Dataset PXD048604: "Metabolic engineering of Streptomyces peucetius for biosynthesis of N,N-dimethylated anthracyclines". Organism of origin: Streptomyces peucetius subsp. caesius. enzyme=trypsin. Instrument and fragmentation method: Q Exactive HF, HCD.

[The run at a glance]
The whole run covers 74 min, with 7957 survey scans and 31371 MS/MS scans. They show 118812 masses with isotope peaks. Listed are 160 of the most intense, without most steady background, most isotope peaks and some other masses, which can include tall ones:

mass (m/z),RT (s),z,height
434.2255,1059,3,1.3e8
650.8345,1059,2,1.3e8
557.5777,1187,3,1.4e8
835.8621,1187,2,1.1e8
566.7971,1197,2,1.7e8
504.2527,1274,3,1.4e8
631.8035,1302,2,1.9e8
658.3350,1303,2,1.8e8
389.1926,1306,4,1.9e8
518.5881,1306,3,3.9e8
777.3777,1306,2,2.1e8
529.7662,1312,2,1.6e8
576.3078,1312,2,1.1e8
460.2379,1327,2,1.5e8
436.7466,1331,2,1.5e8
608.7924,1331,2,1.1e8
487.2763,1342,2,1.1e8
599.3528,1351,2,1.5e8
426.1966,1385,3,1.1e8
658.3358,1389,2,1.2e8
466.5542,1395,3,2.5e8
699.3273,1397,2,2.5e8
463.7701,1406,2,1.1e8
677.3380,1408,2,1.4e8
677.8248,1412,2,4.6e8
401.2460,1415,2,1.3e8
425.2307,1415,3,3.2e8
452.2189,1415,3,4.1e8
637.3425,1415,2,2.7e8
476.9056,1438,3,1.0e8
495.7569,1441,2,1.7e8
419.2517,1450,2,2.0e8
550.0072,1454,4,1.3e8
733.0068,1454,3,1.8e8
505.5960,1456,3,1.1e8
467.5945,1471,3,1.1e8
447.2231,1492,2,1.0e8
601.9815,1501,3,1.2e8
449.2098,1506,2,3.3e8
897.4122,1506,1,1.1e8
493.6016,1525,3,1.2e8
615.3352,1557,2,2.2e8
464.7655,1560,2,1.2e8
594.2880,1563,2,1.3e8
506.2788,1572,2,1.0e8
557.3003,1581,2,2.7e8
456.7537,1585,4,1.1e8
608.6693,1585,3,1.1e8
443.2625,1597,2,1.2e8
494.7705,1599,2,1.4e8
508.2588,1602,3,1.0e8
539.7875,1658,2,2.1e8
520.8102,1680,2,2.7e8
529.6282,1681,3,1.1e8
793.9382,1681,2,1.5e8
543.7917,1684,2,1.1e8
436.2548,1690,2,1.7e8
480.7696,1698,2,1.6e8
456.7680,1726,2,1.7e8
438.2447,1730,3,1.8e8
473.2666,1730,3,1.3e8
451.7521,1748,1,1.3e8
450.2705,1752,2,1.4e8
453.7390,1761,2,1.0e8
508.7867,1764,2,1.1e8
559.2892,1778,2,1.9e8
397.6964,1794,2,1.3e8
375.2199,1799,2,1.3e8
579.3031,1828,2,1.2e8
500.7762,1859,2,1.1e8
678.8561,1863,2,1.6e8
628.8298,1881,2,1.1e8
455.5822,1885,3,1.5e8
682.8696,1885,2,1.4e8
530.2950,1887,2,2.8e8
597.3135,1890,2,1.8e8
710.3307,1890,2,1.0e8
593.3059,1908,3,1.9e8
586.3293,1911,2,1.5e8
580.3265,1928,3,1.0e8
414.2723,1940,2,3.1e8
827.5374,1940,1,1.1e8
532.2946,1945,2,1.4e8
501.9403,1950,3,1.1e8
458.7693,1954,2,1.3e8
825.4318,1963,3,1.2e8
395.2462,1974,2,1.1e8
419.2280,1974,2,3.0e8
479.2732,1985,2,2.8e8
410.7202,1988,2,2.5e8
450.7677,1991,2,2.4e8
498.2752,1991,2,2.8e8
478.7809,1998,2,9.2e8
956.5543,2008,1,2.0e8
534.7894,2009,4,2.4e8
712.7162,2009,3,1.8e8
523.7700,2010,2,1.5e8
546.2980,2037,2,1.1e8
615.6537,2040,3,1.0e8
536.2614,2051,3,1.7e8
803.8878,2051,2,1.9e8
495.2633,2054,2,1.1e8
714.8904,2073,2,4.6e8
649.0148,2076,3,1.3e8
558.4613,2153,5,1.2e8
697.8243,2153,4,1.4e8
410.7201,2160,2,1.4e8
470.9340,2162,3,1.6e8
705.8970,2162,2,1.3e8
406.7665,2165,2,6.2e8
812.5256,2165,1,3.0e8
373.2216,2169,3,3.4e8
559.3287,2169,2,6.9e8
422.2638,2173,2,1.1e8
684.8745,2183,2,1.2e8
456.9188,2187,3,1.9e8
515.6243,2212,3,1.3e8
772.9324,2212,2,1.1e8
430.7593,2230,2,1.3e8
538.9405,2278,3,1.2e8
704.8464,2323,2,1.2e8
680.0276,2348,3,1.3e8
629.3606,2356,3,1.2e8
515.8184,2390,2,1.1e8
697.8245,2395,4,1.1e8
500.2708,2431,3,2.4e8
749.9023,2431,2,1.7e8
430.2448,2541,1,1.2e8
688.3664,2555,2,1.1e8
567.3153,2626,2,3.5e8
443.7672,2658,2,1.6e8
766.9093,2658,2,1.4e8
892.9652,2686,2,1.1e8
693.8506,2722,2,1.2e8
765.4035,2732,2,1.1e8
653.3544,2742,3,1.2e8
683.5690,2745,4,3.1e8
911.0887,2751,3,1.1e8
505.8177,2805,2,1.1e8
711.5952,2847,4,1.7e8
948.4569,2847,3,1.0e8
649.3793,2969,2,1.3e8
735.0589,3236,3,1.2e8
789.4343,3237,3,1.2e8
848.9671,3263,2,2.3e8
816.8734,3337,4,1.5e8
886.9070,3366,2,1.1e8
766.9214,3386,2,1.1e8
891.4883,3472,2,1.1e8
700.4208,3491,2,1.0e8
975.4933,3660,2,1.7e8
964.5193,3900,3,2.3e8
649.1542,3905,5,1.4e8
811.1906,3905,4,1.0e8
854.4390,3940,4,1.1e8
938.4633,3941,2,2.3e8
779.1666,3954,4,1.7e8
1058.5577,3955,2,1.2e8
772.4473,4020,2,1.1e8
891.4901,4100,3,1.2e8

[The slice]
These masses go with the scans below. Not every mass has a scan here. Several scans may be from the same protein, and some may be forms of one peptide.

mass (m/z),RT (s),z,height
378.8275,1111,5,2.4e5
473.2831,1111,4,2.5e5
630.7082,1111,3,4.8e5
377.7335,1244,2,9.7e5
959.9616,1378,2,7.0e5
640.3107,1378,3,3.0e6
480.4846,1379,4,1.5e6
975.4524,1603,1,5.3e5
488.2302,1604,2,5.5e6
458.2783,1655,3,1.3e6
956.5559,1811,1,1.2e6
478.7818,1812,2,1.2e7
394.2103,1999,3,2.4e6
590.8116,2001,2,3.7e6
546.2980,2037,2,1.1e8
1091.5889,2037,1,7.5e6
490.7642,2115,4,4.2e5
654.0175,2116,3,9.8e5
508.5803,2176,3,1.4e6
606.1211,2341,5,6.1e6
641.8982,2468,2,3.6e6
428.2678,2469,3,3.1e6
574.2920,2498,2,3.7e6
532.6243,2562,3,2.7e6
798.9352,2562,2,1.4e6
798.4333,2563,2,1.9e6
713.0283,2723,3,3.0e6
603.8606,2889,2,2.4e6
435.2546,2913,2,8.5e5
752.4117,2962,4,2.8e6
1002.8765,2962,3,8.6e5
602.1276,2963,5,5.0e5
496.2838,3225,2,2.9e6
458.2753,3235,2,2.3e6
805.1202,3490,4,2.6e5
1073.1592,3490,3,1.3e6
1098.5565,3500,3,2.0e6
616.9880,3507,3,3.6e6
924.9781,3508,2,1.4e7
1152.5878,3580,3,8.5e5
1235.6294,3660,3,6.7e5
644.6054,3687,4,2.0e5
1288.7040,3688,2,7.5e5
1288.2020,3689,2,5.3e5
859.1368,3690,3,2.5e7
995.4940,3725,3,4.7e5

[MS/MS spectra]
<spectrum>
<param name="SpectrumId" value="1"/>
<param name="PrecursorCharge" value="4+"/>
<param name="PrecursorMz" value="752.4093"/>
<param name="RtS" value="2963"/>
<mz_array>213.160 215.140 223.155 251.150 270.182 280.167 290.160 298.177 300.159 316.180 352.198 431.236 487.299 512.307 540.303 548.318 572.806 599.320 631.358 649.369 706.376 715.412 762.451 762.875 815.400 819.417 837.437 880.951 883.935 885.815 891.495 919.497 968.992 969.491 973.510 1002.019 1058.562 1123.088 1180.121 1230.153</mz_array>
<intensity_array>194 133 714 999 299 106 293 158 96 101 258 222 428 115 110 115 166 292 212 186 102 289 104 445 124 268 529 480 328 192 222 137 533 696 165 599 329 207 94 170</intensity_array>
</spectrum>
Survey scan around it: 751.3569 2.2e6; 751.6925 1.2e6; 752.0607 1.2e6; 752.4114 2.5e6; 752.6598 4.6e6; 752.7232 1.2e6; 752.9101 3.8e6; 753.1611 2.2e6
Labelled peaks:
y5 487.299
y7 715.412
y11^2 572.806
y16^2 837.437
y17^2 880.951
y19^2 973.510
y20^2 1002.019
y21^2 1058.562
y22^2 1123.088
y24^2 1230.153
y26^3 885.815
y27^3 919.497
b2 251.150
b3 352.198
b5 548.318
b6 649.369
b7 762.451
b8 891.495
b4-18 431.236
b6-18 631.358
b6-18^2 316.180
a2 223.155
int(LT) 215.140
int(TPV-18) 280.167
int(TPV) 298.177
int(PVTLE) 540.303
Peptide: HLTPVTLELGGKSPAFVDRGTDLDAVAAR
Reliability: fairly confident, 90%
Next best: n/a

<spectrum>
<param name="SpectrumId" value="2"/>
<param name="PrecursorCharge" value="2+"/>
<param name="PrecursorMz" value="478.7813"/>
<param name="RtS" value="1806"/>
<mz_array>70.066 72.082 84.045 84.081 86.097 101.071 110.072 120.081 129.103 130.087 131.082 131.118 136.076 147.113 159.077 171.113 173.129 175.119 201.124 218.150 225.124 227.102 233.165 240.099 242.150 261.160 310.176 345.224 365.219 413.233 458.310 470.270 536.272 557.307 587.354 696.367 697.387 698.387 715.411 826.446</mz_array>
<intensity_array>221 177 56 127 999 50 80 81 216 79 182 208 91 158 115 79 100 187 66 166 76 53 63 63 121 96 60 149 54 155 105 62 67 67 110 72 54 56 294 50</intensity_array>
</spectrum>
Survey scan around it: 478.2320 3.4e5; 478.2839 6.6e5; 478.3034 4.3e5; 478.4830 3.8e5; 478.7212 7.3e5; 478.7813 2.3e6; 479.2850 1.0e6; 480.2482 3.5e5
Labelled peaks:
y1 175.119
y3 345.224
y4 458.310
y5 587.354
y6 715.411
b2 242.150
y6-17 698.387
y7-17 826.446
y7-18^2 413.233
b2-17 225.124
p-17^2 470.270
int(LG) 171.113
imm. E-18 84.045
imm. L/I 86.097
imm. Q 101.071
Peptide: IQQELGIR
Reliability: confident, 99%
Next best: n/a

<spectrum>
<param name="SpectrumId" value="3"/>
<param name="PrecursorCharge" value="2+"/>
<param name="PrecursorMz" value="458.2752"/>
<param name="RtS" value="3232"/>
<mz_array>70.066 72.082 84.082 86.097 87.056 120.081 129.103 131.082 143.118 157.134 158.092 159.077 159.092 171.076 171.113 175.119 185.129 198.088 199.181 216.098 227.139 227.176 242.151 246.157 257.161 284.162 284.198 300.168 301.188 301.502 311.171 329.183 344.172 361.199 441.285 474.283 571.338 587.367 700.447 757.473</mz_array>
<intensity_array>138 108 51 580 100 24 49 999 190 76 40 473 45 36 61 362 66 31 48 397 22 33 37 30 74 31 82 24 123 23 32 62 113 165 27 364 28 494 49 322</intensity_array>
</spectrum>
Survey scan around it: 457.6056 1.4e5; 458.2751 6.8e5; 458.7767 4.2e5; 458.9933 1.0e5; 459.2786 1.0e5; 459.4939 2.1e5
Labelled peaks:
y1 175.119
y2 361.199
y3 474.283
y4 587.367
y5 700.447
y6 757.473
b2 159.077
b3 216.098
b4 329.183
y1-17 158.092
y2-17 344.172
b3-18 198.088
b4-18 311.171
a2 131.082
a4 301.188
int(GL-28) 143.118
int(GL) 171.113
int(LL-28) 199.181
int(LL) 227.176
int(AGL) 242.151
int(GLL) 284.198
int(LW) 300.168
imm. L/I 86.097
imm. W 159.092
Peptide: SAGLLLWR
Reliability: confident, 99%
Next best: n/a
Protein: NUDIX domain-containing protein (OGH68_31500, A0ABY6IEW4)

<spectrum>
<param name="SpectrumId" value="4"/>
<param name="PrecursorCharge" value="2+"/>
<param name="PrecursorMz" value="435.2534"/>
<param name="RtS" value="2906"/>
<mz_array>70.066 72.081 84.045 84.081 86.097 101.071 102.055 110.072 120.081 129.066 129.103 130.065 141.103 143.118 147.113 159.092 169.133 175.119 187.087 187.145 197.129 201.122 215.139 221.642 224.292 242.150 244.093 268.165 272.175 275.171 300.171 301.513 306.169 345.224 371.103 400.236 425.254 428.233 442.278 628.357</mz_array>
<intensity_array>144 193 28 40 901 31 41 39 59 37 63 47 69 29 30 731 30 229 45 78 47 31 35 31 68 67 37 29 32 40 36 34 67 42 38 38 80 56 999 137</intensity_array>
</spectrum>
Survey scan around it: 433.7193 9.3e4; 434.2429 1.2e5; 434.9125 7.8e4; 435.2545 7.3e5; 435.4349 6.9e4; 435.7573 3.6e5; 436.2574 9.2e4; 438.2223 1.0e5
Labelled peaks:
y1 175.119
y3 345.224
y4 442.278
y4^2 221.642
y5 628.357
b2 129.066
b3 242.150
b4 428.233
y4-17 425.254
y5-17^2 306.169
a2 101.071
a4 400.236
int(PGL) 268.165
int(LW-28) 272.175
int(LW) 300.171
imm. P 70.066
imm. L/I 86.097
imm. W 159.092
Peptide: AGLWPGLR
Reliability: confident, 99%
Next best: n/a

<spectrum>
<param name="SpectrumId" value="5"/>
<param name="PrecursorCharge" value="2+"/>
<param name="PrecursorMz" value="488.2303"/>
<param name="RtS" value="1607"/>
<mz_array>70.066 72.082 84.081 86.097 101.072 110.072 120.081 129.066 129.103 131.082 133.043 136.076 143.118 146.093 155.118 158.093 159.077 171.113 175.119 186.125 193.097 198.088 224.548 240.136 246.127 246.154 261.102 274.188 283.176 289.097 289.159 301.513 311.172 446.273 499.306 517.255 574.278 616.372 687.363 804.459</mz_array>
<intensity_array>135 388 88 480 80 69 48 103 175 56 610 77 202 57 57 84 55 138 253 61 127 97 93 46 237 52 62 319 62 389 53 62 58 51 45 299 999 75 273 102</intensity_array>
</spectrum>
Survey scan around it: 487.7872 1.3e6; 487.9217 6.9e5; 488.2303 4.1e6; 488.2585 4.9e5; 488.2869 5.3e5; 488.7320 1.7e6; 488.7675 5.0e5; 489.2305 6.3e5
Labelled peaks:
y1 175.119
y3 289.159
y5 517.255
y6 574.278
y7 687.363
b2 129.066
b3 289.097
y1-17 158.093
a2 101.072
a3 261.102
int(IG-28) 143.118
int(IG) 171.113
imm. P 70.066
imm. L/I 86.097
imm. C(cam) 133.043
Peptide: GAC[Carbamidomethyl]IGPMGGR
Reliability: confident, 99%
Next best: n/a

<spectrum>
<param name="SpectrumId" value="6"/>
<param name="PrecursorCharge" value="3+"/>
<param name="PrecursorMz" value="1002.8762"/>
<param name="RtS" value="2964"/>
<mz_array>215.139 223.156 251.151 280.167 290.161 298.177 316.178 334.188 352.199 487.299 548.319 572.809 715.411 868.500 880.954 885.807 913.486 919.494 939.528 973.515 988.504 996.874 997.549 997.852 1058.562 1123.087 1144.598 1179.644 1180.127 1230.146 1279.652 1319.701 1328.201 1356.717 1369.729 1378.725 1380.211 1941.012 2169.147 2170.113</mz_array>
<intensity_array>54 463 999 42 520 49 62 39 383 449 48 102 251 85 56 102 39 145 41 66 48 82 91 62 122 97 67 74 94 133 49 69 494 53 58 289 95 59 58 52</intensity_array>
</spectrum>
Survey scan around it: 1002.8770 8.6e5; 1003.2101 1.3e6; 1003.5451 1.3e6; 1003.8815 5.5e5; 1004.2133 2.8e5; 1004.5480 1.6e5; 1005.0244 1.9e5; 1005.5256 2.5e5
The same neutral mass as scan 1, in a different charge state and at about the same time. The peaks in common include that scan's y11^2, y17^2, y19^2, y21^2, y22^2, y24^2, y26^3 and y27^3.
Labelled peaks:
y5 487.299
y7 715.411
y10 988.504
y11 1144.598
y11^2 572.809
y17^2 880.954
y19^2 973.515
y21^2 1058.562
y22^2 1123.087
y23^2 1179.644
y24^2 1230.146
y26^2 1328.201
y26^3 885.807
y27^2 1378.725
y27^3 919.494
b2 251.151
b3 352.199
b5 548.319
y9-18 913.486
y26-17^2 1319.701
y27-18^2 1369.729
b3-18 334.188
b6-18^2 316.178
a2 223.156
p-18^3 996.874
int(LT) 215.139
int(TPV-18) 280.167
int(TPV) 298.177
Peptide: HLTPVTLELGGKSPAFVDRGTDLDAVAAR
Reliability: fairly confident, 90%
Next best: n/a

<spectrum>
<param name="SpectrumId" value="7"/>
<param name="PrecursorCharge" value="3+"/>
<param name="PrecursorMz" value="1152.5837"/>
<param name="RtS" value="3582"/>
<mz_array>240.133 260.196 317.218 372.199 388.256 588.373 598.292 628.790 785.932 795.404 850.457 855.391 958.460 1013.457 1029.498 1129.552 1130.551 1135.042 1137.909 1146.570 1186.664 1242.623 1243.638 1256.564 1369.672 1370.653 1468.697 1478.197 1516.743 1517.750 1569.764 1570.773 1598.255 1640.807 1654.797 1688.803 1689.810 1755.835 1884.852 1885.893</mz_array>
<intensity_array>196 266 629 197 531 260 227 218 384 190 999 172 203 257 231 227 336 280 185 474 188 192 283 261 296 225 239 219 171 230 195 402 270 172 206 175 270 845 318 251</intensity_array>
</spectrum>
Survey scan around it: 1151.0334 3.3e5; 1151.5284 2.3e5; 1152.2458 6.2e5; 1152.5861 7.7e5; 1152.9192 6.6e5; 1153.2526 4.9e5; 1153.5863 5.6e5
Labelled peaks:
y2 260.196
y3 317.218
y4 388.256
y6 588.373
y12 1186.664
y15^2 785.932
y16^2 850.457
b3 372.199
b5 598.292
b8 855.391
b10 1013.457
b12 1256.564
b12^2 628.790
b13 1369.672
b14 1468.697
b15 1569.764
b16 1640.807
b17 1755.835
b18 1884.852
b21^2 1135.042
b31^2 1598.255
b32^2 1654.797
p-17^3 1146.570
b15 isotope 1570.773
Peptide: RTNPEAGETGWGLVTADEPMRPGTTLESLAGLK selected as M+1
Reliability: confident, 99%
Next best: n/a

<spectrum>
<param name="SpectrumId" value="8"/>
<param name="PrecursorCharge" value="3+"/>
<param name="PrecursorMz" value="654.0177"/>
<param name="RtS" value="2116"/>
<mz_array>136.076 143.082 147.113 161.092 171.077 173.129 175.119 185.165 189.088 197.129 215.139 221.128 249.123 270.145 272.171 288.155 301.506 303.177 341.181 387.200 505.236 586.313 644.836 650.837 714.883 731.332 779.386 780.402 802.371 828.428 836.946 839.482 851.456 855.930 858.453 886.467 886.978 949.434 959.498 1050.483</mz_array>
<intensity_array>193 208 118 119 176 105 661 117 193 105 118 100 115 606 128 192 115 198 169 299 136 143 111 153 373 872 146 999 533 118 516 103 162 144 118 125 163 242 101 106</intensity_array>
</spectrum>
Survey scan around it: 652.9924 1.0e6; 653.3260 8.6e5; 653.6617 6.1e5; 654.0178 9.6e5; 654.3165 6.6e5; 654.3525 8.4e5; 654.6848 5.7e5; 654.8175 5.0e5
Labelled peaks:
y1 175.119
y9^2 586.313
y10^2 650.837
y11^2 714.883
y12^2 780.402
y13^2 836.946
b2 189.088
b3 288.155
y13-17^2 828.428
b2-18 171.077
b3-18 270.145
a2 161.092
Peptide: STVIMKENLEELNQRR
Reliability: fairly confident, 90%
Next best: n/a

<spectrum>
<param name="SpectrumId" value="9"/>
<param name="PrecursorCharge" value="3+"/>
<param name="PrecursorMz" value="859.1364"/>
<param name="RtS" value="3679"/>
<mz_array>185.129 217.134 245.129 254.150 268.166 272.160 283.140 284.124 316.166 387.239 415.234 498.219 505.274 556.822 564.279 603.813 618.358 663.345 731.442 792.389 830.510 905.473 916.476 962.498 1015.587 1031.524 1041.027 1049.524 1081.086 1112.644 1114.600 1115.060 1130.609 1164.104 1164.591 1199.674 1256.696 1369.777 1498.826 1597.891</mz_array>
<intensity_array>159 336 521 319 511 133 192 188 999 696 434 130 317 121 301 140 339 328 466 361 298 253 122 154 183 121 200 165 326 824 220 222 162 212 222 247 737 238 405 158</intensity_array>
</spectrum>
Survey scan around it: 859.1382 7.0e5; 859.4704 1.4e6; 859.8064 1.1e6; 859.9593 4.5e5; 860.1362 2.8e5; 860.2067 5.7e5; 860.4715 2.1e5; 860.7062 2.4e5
Labelled peaks:
y5 505.274
y6 618.358
y7 731.442
y8 830.510
y10 1015.587
y11 1112.644
y11^2 556.822
y12 1199.674
y13 1256.696
y14 1369.777
y15 1498.826
y16 1597.891
y21^2 1081.086
b2 245.129
b3 316.166
b4 415.234
b11^2 603.813
a2 217.134
a4 387.239
int(LSA-18) 254.150
int(PAV) 268.166
int(LSA) 272.160
int(PGQ) 283.140
int(PVTEH) 564.279
int(PVTEHV) 663.345
Peptide: FPAVPVTEHVEIGSPGQVLLSAATR
Reliability: confident, 99%
Next best: n/a

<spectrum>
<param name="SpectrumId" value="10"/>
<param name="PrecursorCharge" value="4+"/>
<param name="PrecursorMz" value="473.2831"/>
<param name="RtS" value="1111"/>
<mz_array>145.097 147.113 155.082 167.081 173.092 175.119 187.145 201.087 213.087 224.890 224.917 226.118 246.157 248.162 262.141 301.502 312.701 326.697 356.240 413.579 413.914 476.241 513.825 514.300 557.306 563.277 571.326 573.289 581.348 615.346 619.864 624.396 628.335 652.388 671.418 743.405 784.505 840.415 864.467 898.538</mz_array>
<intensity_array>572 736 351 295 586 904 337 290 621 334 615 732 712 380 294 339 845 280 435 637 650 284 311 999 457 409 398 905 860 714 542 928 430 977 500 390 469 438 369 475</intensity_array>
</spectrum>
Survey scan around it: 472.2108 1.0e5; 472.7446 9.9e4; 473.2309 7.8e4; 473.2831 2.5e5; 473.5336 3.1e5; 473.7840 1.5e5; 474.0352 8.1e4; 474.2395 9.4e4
Labelled peaks:
y1 147.113
y2 248.162
y6 671.418
y7 784.505
y8 898.538
y9^2 513.825
y11^2 619.864
y11^3 413.579
b3 356.240
b6 581.348
b7 652.388
b7^2 326.697
b9 864.467
a7 624.396
int(PAG) 226.118
y11^3 isotope 413.914
Peptide: AKRPAGAPDKNLARPVTK
Reliability: confident, 99%
Next best: n/a

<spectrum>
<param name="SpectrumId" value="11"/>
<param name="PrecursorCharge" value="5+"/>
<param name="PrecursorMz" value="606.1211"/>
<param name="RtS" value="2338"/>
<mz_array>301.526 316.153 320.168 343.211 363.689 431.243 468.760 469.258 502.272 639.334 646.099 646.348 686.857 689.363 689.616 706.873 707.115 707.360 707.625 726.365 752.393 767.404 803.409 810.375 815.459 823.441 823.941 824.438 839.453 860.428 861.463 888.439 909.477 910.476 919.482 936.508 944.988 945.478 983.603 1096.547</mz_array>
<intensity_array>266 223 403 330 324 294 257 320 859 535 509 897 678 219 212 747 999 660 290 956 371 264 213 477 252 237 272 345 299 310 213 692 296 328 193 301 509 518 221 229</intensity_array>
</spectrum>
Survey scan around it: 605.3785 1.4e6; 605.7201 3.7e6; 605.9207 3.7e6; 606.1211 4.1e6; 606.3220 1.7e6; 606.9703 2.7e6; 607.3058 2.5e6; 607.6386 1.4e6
Labelled peaks: no ion series assigned
Peptide: unassigned

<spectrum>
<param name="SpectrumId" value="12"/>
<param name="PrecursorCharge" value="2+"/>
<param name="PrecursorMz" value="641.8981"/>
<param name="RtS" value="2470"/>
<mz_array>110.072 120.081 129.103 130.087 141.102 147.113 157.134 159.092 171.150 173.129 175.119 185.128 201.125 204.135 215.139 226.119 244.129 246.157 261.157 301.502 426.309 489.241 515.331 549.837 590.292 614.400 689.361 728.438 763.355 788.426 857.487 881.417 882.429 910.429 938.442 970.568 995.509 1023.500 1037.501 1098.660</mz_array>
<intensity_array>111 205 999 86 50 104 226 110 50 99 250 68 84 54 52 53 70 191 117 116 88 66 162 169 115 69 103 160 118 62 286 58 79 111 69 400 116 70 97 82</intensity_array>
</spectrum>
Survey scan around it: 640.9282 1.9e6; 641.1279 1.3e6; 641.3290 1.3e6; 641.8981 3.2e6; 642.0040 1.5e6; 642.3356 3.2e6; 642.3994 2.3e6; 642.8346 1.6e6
Labelled peaks:
y1 175.119
y5 515.331
y6 614.400
y7 728.438
y8 857.487
y9 970.568
y10 1098.660
y10^2 549.837
b2 185.128
b4 426.309
a2 157.134
Peptide: AIKLENVGIAVR
Reliability: confident, 99%
Next best: n/a

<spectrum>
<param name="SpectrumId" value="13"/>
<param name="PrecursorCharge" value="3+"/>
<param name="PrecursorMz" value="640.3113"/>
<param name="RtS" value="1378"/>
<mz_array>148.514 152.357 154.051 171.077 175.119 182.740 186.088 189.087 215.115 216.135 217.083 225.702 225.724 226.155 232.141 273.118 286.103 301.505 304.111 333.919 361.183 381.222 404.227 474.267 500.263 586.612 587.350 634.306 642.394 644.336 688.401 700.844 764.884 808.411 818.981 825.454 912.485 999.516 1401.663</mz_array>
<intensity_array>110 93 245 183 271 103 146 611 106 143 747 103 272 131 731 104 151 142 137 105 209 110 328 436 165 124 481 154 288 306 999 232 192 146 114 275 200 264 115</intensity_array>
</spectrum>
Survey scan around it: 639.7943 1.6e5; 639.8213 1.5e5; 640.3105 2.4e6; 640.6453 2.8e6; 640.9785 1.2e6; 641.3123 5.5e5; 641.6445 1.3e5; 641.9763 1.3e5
Labelled peaks:
y1 175.119
y2 232.141
y3 361.183
y4 474.267
y5 587.350
y6 688.401
y7 825.454
y8 912.485
y9 999.516
y9^2 500.263
y13^2 700.844
y14^2 764.884
y15^2 808.411
b2 217.083
b3 304.111
y2-17 215.115
y7-18^2 404.227
b3-18 286.103
a2 189.087
p-18^3 634.306
int(NA) 186.088
int(SK) 216.135
int(NAS) 273.118
Peptide: SESSKTDNASSHTLLEGR
Reliability: confident, 99%
Next best: n/a
Protein: Ribonuclease 3 (rnc, A0ABY6ID59)

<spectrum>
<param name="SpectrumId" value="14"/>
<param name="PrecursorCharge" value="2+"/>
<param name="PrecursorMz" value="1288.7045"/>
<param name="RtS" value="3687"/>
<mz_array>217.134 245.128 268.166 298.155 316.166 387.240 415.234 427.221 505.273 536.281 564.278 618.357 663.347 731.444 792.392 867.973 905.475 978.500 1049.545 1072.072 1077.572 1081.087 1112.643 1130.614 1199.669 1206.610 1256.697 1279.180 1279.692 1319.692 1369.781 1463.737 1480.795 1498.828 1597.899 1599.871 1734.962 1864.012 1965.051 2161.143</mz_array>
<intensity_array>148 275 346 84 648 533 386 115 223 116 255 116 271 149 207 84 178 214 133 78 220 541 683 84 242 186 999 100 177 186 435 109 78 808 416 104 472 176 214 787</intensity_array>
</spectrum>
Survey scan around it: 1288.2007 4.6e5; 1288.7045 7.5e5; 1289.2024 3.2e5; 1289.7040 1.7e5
Labelled peaks:
y5 505.273
y6 618.357
y7 731.444
y11 1112.643
y12 1199.669
y13 1256.697
y14 1369.781
y15 1498.828
y16 1597.899
y17 1734.962
y17^2 867.973
y18 1864.012
y19 1965.051
y21 2161.143
y21^2 1081.087
y22^2 1130.614
b2 245.128
b3 316.166
b4 415.234
b9 978.500
b10 1077.572
b11 1206.610
b12 1319.692
b14 1463.737
y15-18 1480.795
y21-18^2 1072.072
b3-18 298.155
a2 217.134
a4 387.240
p-18^2 1279.180
p-17^2 1279.692
int(PAV) 268.166
int(PVTE) 427.221
int(PVTEH) 564.278
int(PVTEHV) 663.347
Peptide: FPAVPVTEHVEIGSPGQVLLSAATR selected as M+1
Reliability: confident, 99%
Next best: n/a

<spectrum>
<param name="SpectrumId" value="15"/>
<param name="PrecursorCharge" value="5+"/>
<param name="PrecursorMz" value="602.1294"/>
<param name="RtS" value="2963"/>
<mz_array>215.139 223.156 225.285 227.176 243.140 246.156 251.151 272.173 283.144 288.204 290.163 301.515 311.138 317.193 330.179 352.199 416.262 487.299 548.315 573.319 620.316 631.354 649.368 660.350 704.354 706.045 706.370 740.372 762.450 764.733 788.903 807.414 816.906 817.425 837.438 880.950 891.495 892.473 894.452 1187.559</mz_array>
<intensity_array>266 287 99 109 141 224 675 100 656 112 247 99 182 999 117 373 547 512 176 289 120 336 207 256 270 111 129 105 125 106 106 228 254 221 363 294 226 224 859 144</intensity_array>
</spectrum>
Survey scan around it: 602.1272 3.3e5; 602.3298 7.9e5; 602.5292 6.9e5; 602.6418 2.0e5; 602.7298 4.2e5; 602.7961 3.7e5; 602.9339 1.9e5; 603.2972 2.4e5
The same neutral mass as scan 1, at another charge and at about the same time. Recurring here: scan 1's b3, b5, b6, b7, b8, y5, y16^2 and y17^2.
Labelled peaks:
y2 246.156
y3 317.193
y4 416.262
y5 487.299
y15^2 788.903
y16^2 837.438
y17^2 880.950
y21^3 706.045
b2 251.151
b3 352.199
b5 548.315
b6 649.368
b7 762.450
b8 891.495
b22^3 764.733
b6-18 631.354
a2 223.156
int(LT) 215.139
int(GGKS) 330.179
Peptide: HLTPVTLELGGKSPAFVDRGTDLDAVAAR
Reliability: confident, 99%
Next best: n/a

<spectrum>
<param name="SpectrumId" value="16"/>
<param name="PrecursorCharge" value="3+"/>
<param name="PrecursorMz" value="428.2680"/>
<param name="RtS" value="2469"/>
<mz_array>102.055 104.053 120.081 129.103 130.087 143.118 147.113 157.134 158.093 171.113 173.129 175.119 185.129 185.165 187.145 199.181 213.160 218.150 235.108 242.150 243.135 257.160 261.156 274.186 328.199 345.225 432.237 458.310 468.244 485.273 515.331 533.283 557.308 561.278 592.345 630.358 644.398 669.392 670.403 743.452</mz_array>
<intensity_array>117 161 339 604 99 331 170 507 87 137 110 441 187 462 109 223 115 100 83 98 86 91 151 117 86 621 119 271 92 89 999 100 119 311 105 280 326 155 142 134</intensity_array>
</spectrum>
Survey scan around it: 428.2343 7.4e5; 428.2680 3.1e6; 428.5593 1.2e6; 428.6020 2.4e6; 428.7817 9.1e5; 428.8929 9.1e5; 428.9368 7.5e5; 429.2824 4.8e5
Same neutral mass as scan 12, at another charge and at about the same time. Recurring here: that scan's b2, y1 and y5.
Labelled peaks:
y1 175.119
y2 274.186
y3 345.225
y4 458.310
y5 515.331
b2 185.129
b6 669.392
y1-17 158.093
y2-17 257.160
y3-17 328.199
a2 157.134
int(GI-28) 143.118
int(GI) 171.113
int(GIA) 242.150
int(LE) 243.135
int(KLEN) 485.273
imm. E 102.055
Peptide: AIKLENVGIAVR
Reliability: confident, 99%
Next best: n/a

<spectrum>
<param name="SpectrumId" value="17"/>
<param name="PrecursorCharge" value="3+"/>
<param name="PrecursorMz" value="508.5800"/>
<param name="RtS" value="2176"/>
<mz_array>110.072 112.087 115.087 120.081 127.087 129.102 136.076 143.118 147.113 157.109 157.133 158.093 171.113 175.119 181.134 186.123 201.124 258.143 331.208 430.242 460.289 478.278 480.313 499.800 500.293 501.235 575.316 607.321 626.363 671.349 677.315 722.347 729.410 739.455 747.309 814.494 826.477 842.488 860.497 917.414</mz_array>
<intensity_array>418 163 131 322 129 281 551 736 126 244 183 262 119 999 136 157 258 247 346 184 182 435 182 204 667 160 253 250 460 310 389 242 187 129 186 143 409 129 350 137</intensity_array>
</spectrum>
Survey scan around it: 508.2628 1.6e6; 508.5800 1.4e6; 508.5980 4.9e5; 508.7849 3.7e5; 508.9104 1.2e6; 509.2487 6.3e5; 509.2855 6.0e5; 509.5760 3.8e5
Labelled peaks:
y1 175.119
y3 331.208
y4 478.278
y5 607.321
y6 722.347
y11^2 677.315
b2 171.113
b6 671.349
b8 917.414
y1-18 157.109
y1-17 158.093
a2 143.118
imm. R-17 112.087
imm. F 120.081
Peptide: GITRQDMDEFGVR
Reliability: confident, 99%
Next best: n/a

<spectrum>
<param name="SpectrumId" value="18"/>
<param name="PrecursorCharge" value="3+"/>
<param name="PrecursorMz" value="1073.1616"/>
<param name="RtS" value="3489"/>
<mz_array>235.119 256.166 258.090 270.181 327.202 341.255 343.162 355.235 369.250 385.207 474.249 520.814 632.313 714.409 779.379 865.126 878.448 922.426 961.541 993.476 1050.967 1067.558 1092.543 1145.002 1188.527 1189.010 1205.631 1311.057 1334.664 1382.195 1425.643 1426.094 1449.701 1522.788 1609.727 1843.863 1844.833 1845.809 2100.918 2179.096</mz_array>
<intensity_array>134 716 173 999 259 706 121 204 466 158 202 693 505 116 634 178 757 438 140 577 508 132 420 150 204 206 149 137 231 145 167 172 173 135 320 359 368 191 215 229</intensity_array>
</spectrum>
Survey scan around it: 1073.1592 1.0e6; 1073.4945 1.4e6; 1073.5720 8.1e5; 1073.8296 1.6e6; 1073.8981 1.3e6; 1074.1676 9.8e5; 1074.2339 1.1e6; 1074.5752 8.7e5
Labelled peaks:
y5 474.249
y7 632.313
y8 779.379
y9 878.448
y10 993.476
y11 1092.543
y12 1205.631
y13 1334.664
y14 1449.701
y15 1609.727
y17 1843.863
y17^2 922.426
y19 2100.918
y19^2 1050.967
y21^2 1145.002
y22^2 1188.527
y24^2 1311.057
b3 270.181
b4 369.250
a4 341.255
int(PH) 235.119
int(VGV) 256.166
int(PC[Carbamidomethyl]) 258.090
int(VEN) 343.162
int(VGVV) 355.235
int(GVVE) 385.207
Peptide: IVGVVENMSGMPC[Carbamidomethyl]PHC[Carbamidomethyl]DEIVDVFGTGGGQR
Reliability: confident, 99%
Next best: n/a

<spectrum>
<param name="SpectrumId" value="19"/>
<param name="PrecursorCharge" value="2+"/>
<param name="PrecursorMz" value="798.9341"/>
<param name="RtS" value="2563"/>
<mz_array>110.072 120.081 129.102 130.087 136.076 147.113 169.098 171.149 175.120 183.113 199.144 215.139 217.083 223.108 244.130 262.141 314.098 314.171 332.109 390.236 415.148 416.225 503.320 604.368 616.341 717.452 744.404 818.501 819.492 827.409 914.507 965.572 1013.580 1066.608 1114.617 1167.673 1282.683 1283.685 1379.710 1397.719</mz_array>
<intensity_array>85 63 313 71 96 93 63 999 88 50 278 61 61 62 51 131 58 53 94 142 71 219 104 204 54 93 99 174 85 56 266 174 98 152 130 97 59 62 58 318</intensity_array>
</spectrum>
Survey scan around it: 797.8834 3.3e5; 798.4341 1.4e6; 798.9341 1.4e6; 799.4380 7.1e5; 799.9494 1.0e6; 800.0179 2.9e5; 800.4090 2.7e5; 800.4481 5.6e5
Labelled peaks:
y1 147.113
y2 262.141
y3 390.236
y4 503.320
y5 604.368
y6 717.452
y7 818.501
y8 965.572
y9 1066.608
y10 1167.673
y11 1282.683
y12 1397.719
b2 199.144
b3 314.171
y1-18 129.102
y1-17 130.087
y2-18 244.130
y12-18 1379.710
a2 171.149
int(TI) 215.139
int(DT) 217.083
int(DDT-18) 314.098
int(DDT) 332.109
imm. F 120.081
y11 isotope 1283.685
Peptide: VVDDTTFTITLKDK selected as M+1
Reliability: confident, 99%
Next best: n/a

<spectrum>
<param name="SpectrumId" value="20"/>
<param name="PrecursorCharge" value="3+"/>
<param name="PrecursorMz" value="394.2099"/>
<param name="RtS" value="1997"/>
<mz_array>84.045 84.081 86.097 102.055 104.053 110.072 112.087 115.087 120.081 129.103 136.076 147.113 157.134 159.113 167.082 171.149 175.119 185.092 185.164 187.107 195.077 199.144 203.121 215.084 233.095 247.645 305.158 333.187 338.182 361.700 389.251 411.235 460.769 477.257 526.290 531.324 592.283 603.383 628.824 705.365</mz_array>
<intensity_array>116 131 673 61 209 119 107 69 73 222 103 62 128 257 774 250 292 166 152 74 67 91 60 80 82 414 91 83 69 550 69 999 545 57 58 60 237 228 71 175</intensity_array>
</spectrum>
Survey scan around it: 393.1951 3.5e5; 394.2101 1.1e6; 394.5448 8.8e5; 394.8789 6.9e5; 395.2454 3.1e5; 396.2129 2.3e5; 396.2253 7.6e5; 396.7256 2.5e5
Labelled peaks:
y1 175.119
y2 338.182
y3^2 247.645
y4^2 305.158
y5^2 361.700
y6^2 411.235
y7^2 460.769
y8^2 526.290
y3-17 477.257
y4-17 592.283
y5-17 705.365
a1 102.055
a2 233.095
int(VV-28) 171.149
int(VV) 199.144
imm. E-18 84.045
imm. L/I 86.097
imm. M 104.053
imm. R-17 112.087
imm. Y 136.076
Peptide: EMVVIDRYR
Reliability: confident, 99%
Next best: n/a

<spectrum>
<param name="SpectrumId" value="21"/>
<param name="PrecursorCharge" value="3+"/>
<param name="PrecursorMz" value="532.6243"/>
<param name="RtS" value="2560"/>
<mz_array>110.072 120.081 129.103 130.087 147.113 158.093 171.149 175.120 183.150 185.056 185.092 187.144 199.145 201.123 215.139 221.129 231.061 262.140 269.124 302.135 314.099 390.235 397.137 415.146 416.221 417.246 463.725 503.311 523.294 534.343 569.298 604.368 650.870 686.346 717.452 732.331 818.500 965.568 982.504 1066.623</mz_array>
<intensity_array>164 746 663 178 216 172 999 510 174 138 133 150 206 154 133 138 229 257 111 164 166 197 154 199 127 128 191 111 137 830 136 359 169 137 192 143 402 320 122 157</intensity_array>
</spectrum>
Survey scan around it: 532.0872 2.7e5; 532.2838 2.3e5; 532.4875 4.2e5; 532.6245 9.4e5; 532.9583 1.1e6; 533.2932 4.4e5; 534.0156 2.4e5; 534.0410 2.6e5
Labelled peaks:
y1 147.113
y2 262.140
y3 390.235
y5 604.368
y6 717.452
y7 818.500
y8 965.568
y9 1066.623
b2 199.145
y1-18 129.103
y1-17 130.087
a2 171.149
int(TI-28) 187.144
int(TI) 215.139
int(DD) 231.061
imm. F 120.081
Peptide: VVDDTTFTITLKDK
Reliability: confident, 99%
Next best: n/a

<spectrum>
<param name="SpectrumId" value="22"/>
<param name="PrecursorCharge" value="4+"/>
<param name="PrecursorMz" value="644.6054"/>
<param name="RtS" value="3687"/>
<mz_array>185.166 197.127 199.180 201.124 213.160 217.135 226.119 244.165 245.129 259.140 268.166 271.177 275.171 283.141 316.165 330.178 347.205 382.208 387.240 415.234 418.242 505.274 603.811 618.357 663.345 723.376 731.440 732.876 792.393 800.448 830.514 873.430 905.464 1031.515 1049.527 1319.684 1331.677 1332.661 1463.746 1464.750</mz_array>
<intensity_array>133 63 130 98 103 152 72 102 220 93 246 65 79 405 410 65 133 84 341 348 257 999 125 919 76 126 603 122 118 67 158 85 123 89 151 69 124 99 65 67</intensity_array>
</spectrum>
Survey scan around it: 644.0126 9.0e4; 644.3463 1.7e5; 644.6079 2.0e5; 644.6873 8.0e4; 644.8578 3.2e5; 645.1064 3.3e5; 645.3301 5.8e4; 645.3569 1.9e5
The same neutral mass as scan 9, in a different charge state and at about the same time. The peaks in common include scan 9's b2, b3, b4, b11^2, y5, y6, y7 and y8.
Labelled peaks:
y3 347.205
y4 418.242
y5 505.274
y6 618.357
y7 731.440
y8 830.514
b2 245.129
b3 316.165
b4 415.234
b11^2 603.811
b14 1463.746
y2-17 259.140
y3-17 330.178
b14-18^2 723.376
a2 217.135
a4 387.240
int(VL-28) 185.166
int(VP) 197.127
int(VT) 201.124
int(VL) 213.160
int(PAV) 268.166
int(PGQ) 283.141
int(PGQV) 382.208
int(PVTEHV) 663.345
b14 isotope 1464.750
Peptide: FPAVPVTEHVEIGSPGQVLLSAATR
Reliability: confident, 99%
Next best: n/a

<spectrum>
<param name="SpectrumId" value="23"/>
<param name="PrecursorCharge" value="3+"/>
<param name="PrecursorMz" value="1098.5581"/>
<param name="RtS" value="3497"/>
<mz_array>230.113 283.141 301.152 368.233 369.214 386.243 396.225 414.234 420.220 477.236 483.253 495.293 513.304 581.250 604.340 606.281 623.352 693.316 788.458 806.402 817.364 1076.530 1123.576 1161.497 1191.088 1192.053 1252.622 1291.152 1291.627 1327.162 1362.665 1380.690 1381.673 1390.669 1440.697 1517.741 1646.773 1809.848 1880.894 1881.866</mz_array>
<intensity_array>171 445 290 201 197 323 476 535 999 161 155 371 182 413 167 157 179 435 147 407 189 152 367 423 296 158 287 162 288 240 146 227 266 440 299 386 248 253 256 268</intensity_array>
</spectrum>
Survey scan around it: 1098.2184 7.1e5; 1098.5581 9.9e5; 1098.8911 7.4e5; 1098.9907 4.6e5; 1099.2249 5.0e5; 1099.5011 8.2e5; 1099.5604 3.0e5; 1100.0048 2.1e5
Labelled peaks:
y4 420.220
y6 606.281
y7 693.316
y8 806.402
y11 1123.576
y12 1252.622
y13 1380.690
y14 1517.741
y15 1646.773
y16 1809.848
y17 1880.894
y20^2 1076.530
y23^2 1191.088
y25^2 1291.152
y28^2 1390.669
b3 230.113
b4 301.152
b5 414.234
b6 513.304
y13-18 1362.665
y28-18^2 1381.673
b4-18 283.141
b5-18 396.225
b6-18 495.293
b8-18 623.352
a5 386.243
int(LAYE) 477.236
Peptide: AGTALVGAASIGTAGTLAYEHQEGFILSADGSTR selected as M+1
Reliability: confident, 99%
Next best: n/a

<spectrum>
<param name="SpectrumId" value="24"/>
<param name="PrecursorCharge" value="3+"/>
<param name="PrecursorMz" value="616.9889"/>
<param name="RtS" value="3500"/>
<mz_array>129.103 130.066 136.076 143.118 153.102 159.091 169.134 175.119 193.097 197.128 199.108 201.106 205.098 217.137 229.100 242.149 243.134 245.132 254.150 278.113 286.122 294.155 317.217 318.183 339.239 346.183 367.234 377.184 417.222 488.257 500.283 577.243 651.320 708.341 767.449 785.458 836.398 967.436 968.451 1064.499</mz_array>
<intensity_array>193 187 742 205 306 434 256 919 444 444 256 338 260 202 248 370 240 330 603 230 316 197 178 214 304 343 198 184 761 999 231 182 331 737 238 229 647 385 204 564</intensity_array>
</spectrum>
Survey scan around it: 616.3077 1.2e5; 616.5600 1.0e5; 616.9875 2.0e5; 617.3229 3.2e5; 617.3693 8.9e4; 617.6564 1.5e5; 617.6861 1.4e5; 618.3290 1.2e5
Labelled peaks:
y1 175.119
y3 346.183
y4 417.222
y5 488.257
y6 651.320
y7 708.341
y9 836.398
y10 967.436
y11 1064.499
b2 205.098
b3 318.183
b8 785.458
b8-18 767.449
int(PV-28) 169.134
int(PV) 197.128
int(TP) 199.108
int(PM-28) 201.106
int(PM) 229.100
int(PVG) 254.150
int(PMG) 286.122
int(PVGL) 367.234
int(PMGAGY) 577.243
imm. Y 136.076
Peptide: FGLTPVGLPMGAGYAAGNR
Reliability: confident, 99%
Next best: n/a

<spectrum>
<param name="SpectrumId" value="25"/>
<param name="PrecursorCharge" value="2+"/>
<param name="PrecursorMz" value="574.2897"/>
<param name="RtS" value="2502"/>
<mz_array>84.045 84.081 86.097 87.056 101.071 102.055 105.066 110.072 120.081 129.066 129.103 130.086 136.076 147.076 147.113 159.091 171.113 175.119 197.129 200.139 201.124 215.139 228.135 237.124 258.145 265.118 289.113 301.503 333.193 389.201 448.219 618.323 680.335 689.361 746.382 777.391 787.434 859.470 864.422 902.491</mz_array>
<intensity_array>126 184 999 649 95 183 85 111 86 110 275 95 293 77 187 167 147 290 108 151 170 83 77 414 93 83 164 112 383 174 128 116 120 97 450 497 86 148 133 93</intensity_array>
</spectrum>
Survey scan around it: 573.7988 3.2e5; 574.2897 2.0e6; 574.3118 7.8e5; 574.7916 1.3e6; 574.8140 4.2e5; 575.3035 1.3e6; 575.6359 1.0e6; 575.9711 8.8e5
Labelled peaks:
y1 147.113
y2 333.193
y3 448.219
y5 618.323
y6 689.361
y7 746.382
y8 859.470
b3 289.113
y1-18 129.103
y1-17 130.086
a2 147.076
imm. K-17 84.081
imm. L/I 86.097
imm. N 87.056
imm. W 159.091
Peptide: SSNLGAGLDWK
Reliability: fairly confident, 90%
Next best: n/a
Protein: Ribonuclease 3 (rnc, A0ABY6ID59)

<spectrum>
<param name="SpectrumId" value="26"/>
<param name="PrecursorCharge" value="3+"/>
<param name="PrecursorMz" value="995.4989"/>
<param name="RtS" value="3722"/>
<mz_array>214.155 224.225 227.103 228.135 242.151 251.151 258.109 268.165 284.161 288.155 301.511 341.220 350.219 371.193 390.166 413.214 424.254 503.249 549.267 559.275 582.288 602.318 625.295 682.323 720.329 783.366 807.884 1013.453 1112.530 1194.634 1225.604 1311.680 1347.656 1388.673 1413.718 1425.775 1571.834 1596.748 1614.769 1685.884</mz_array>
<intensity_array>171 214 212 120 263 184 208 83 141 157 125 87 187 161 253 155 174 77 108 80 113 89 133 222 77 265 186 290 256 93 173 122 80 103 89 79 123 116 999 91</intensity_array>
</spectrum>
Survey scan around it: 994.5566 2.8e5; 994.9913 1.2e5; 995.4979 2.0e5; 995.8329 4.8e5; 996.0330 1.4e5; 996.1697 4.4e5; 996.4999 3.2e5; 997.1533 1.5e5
Labelled peaks:
y3 413.214
y5 625.295
y6 682.323
y7 783.366
y9 1013.453
y10 1112.530
y11 1225.604
y12 1388.673
y14 1614.769
y14^2 807.884
b5 559.275
y14-18 1596.748
b3-18 284.161
int(LQ-28) 214.155
int(PE) 227.103
int(GLG) 228.135
int(LQ) 242.151
int(QE) 258.109
int(LQE) 371.193
int(PEY) 390.166
int(PEYL) 503.249
int(PEYLV) 602.318
Peptide: TSLQELTAAEGLGVPEYLVTETGPDHEK
Reliability: fairly confident, 90%
Next best: n/a
Protein: Ribonuclease 3 (rnc, A0ABY6ID59)

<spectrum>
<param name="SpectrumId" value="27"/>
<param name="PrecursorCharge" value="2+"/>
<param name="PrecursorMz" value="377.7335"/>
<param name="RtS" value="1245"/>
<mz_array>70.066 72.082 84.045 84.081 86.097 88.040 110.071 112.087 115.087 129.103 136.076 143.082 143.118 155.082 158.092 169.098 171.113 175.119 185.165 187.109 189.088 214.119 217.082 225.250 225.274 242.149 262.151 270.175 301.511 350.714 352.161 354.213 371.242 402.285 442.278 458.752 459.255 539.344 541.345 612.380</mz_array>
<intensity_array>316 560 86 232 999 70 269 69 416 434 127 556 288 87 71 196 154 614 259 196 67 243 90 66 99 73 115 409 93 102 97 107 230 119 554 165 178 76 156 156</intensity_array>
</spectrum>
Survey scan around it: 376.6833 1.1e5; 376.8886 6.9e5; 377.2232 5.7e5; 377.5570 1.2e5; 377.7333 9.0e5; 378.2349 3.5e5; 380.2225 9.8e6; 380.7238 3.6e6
Labelled peaks:
y1 175.119
y4 442.278
y5 541.345
y6 612.380
b2 143.082
b3 214.119
y1-17 158.092
a2 115.087
int(AV-28) 143.118
int(PG) 155.082
int(AV) 171.113
int(AAV) 242.149
imm. P 70.066
imm. V 72.082
imm. L/I 86.097
imm. R-17 112.087
Peptide: AAAVPGLR
Reliability: fairly confident, 90%
Next best: n/a

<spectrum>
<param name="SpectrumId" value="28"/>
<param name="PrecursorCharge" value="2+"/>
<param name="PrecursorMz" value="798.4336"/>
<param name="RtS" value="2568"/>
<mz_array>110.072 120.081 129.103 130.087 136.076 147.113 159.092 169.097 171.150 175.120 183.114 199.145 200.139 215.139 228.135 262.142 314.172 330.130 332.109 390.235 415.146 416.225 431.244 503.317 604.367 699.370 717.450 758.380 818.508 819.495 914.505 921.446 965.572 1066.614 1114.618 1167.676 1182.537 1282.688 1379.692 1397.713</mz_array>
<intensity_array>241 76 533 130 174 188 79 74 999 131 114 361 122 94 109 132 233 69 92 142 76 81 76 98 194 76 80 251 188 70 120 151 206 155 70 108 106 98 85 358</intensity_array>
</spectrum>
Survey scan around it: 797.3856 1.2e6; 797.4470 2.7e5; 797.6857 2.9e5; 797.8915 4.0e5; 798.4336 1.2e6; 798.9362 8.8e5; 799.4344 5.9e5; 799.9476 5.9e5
Same neutral mass as scan 21, in a different charge state and at about the same time. The peaks in common include that scan's y1, y2, y3, y5, y6, y7, y8 and y9.
Labelled peaks:
y1 147.113
y2 262.142
y3 390.235
y4 503.317
y5 604.367
y6 717.450
y7 818.508
y8 965.572
y9 1066.614
y10 1167.676
y11 1282.688
y12 1397.713
y12^2 699.370
b2 199.145
b3 314.172
y1-18 129.103
y1-17 130.087
y12-18 1379.692
a2 171.150
int(TI) 215.139
int(VDD) 330.130
int(DDT) 332.109
imm. F 120.081
Peptide: VVDDTTFTITLKDK
Reliability: confident, 99%
Next best: n/a

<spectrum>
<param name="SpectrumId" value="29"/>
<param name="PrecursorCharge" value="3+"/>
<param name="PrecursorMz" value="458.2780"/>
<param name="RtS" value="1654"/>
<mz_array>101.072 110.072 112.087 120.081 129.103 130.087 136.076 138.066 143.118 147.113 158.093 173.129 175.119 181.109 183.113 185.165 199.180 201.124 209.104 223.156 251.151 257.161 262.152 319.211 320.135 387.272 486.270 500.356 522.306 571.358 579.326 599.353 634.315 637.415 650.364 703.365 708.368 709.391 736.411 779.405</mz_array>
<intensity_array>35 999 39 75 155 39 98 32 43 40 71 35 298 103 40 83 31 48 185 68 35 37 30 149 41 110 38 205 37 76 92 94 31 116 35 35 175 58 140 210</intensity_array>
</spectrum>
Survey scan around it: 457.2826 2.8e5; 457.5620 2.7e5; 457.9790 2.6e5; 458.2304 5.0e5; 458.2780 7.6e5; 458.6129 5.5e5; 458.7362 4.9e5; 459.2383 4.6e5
Labelled peaks:
y1 175.119
y3 387.272
y4 500.356
y5 637.415
y5^2 319.211
b4 486.270
b5 599.353
b6 736.411
y1-17 158.093
y2-17 257.161
a5 571.358
int(VT-28) 173.129
int(VT-18) 183.113
int(VT) 201.124
int(LH-28) 223.156
int(LH) 251.151
imm. H 110.072
imm. R-17 112.087
Peptide: REVTLHHILVR
Reliability: confident, 99%
Next best: n/a

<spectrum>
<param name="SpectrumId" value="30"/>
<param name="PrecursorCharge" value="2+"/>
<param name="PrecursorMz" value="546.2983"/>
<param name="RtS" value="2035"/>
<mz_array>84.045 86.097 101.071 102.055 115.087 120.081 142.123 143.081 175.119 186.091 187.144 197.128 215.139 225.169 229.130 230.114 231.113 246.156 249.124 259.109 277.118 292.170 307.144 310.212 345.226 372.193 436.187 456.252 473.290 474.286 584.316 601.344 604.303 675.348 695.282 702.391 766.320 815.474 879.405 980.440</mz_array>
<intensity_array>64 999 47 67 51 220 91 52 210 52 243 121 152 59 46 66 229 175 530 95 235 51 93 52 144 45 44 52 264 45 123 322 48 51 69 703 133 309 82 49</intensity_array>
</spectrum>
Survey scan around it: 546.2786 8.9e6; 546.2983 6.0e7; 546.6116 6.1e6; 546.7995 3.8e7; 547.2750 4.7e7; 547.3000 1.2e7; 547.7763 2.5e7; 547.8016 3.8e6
Labelled peaks:
y1 175.119
y2 246.156
y3 345.226
y4 473.290
y5 601.344
y6 702.391
y7 815.474
b2 277.118
y2-17 229.130
y4-17 456.252
y5-17 584.316
b2-18 259.109
b3-18 372.193
a1 102.055
a2 249.124
int(LT-28) 187.144
int(LT-18) 197.128
int(LT) 215.139
int(TQ) 230.114
imm. E-18 84.045
imm. L/I 86.097
imm. Q 101.071
imm. F 120.081
Peptide: EFLTQQVAR
Reliability: confident, 99%
Next best: n/a

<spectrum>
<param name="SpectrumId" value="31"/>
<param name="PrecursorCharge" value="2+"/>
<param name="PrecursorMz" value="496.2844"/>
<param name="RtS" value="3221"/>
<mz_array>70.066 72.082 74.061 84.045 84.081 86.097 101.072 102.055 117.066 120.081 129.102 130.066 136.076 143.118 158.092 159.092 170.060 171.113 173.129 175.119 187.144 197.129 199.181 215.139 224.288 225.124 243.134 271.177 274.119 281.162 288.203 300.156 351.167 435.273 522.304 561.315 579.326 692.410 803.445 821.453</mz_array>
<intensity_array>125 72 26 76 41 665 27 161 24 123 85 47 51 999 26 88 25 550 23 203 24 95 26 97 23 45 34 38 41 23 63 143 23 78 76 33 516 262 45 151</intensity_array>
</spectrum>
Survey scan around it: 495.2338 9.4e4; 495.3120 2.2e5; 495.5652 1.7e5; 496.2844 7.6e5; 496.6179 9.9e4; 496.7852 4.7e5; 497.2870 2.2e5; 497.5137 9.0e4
Labelled peaks:
y1 175.119
y2 288.203
y3 435.273
y4 522.304
y5 579.326
y6 692.410
y7 821.453
b2 171.113
b3 300.156
y1-17 158.092
y2-17 271.177
y5-18 561.315
y5-18^2 281.162
y7-18 803.445
a2 143.118
int(LE-28) 215.139
int(LE-18) 225.124
int(LE) 243.134
imm. E-18 84.045
imm. L/I 86.097
imm. E 102.055
imm. F 120.081
Peptide: GLELGSFIR
Reliability: confident, 99%
Next best: n/a
Protein: Ribonuclease 3 (rnc, A0ABY6ID59)

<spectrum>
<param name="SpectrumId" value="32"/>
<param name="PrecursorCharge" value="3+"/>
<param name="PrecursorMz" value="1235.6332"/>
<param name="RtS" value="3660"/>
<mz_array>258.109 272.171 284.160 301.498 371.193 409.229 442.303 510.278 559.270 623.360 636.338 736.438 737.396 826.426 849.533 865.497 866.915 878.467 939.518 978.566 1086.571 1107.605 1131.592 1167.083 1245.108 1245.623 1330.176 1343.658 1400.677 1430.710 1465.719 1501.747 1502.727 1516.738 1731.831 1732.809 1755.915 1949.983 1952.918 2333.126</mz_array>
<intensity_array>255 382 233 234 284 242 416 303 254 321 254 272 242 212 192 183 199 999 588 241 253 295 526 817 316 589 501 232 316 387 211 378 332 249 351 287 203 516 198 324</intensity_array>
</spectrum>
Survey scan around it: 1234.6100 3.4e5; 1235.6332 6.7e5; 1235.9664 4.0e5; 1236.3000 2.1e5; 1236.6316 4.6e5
Labelled peaks:
y6 636.338
y7 737.396
y8 865.497
y10 1131.592
y12 1343.658
y13 1400.677
y14 1501.747
y16 1731.831
y21 2333.126
y21^2 1167.083
y23^2 1245.108
y25^2 1330.176
y28^2 1465.719
b5 559.270
b3-18 284.160
b8-18 826.426
int(AEG) 258.109
int(LQE) 371.193
Peptide: TSLQELTAAEGLGVPEYLVTETGPDHEKTFTAAAR selected as M+2
Reliability: fairly confident, 90%
Next best: n/a
Protein: Ribonuclease 3 (rnc, A0ABY6ID59)

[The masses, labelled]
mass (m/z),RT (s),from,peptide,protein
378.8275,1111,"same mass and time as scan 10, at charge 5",AKRPAGAPDKNLARPVTK,-
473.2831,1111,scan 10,AKRPAGAPDKNLARPVTK,-
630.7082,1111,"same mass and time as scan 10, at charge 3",AKRPAGAPDKNLARPVTK,-
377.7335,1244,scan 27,AAAVPGLR,-
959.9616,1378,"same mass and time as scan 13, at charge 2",SESSKTDNASSHTLLEGR,rnc
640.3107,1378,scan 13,SESSKTDNASSHTLLEGR,rnc
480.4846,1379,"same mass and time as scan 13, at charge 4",SESSKTDNASSHTLLEGR,rnc
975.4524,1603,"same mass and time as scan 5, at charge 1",GAC[Carbamidomethyl]IGPMGGR,-
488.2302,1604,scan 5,GAC[Carbamidomethyl]IGPMGGR,-
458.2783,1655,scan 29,REVTLHHILVR,-
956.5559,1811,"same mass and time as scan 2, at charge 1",IQQELGIR,-
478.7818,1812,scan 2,IQQELGIR,-
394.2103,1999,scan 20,EMVVIDRYR,-
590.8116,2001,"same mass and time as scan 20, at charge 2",EMVVIDRYR,-
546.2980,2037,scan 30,EFLTQQVAR,-
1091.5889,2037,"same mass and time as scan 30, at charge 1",EFLTQQVAR,-
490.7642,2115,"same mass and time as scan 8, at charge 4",STVIMKENLEELNQRR,-
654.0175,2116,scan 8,STVIMKENLEELNQRR,-
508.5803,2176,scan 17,GITRQDMDEFGVR,-
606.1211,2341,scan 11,unlabelled,-
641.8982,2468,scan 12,AIKLENVGIAVR,-
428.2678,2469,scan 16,AIKLENVGIAVR,-
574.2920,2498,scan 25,SSNLGAGLDWK,rnc
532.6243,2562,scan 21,VVDDTTFTITLKDK,-
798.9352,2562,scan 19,VVDDTTFTITLKDK selected as M+1,-
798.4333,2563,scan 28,VVDDTTFTITLKDK,-
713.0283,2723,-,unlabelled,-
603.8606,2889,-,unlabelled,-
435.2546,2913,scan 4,AGLWPGLR,-
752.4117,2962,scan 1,HLTPVTLELGGKSPAFVDRGTDLDAVAAR,-
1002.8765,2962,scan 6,HLTPVTLELGGKSPAFVDRGTDLDAVAAR,-
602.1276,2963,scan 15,HLTPVTLELGGKSPAFVDRGTDLDAVAAR,-
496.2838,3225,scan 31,GLELGSFIR,rnc
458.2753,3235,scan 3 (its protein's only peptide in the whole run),SAGLLLWR,NUDIX domain-containing protein (A0ABY6IEW4) (rests on one peptide)
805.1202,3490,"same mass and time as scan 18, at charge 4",IVGVVENMSGMPC[Carbamidomethyl]PHC[Carbamidomethyl]DEIVDVFGTGGGQR,-
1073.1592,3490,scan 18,IVGVVENMSGMPC[Carbamidomethyl]PHC[Carbamidomethyl]DEIVDVFGTGGGQR,-
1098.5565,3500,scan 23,AGTALVGAASIGTAGTLAYEHQEGFILSADGSTR selected as M+1,-
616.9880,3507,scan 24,FGLTPVGLPMGAGYAAGNR,-
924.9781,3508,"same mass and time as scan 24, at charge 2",FGLTPVGLPMGAGYAAGNR,-
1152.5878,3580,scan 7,RTNPEAGETGWGLVTADEPMRPGTTLESLAGLK selected as M+1,-
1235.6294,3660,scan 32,TSLQELTAAEGLGVPEYLVTETGPDHEKTFTAAAR selected as M+2,rnc
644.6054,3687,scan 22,FPAVPVTEHVEIGSPGQVLLSAATR,-
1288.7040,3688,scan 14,FPAVPVTEHVEIGSPGQVLLSAATR selected as M+1,-
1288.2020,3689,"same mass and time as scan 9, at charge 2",FPAVPVTEHVEIGSPGQVLLSAATR,-
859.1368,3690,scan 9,FPAVPVTEHVEIGSPGQVLLSAATR,-
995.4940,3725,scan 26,TSLQELTAAEGLGVPEYLVTETGPDHEK,rnc

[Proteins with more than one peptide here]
- Scans 13, 25, 26, 31 and 32: 5 peptides of Ribonuclease 3 (rnc, A0ABY6ID59). These scans cover residues 2-19, 98-106 and 158-203 of its 273 residues.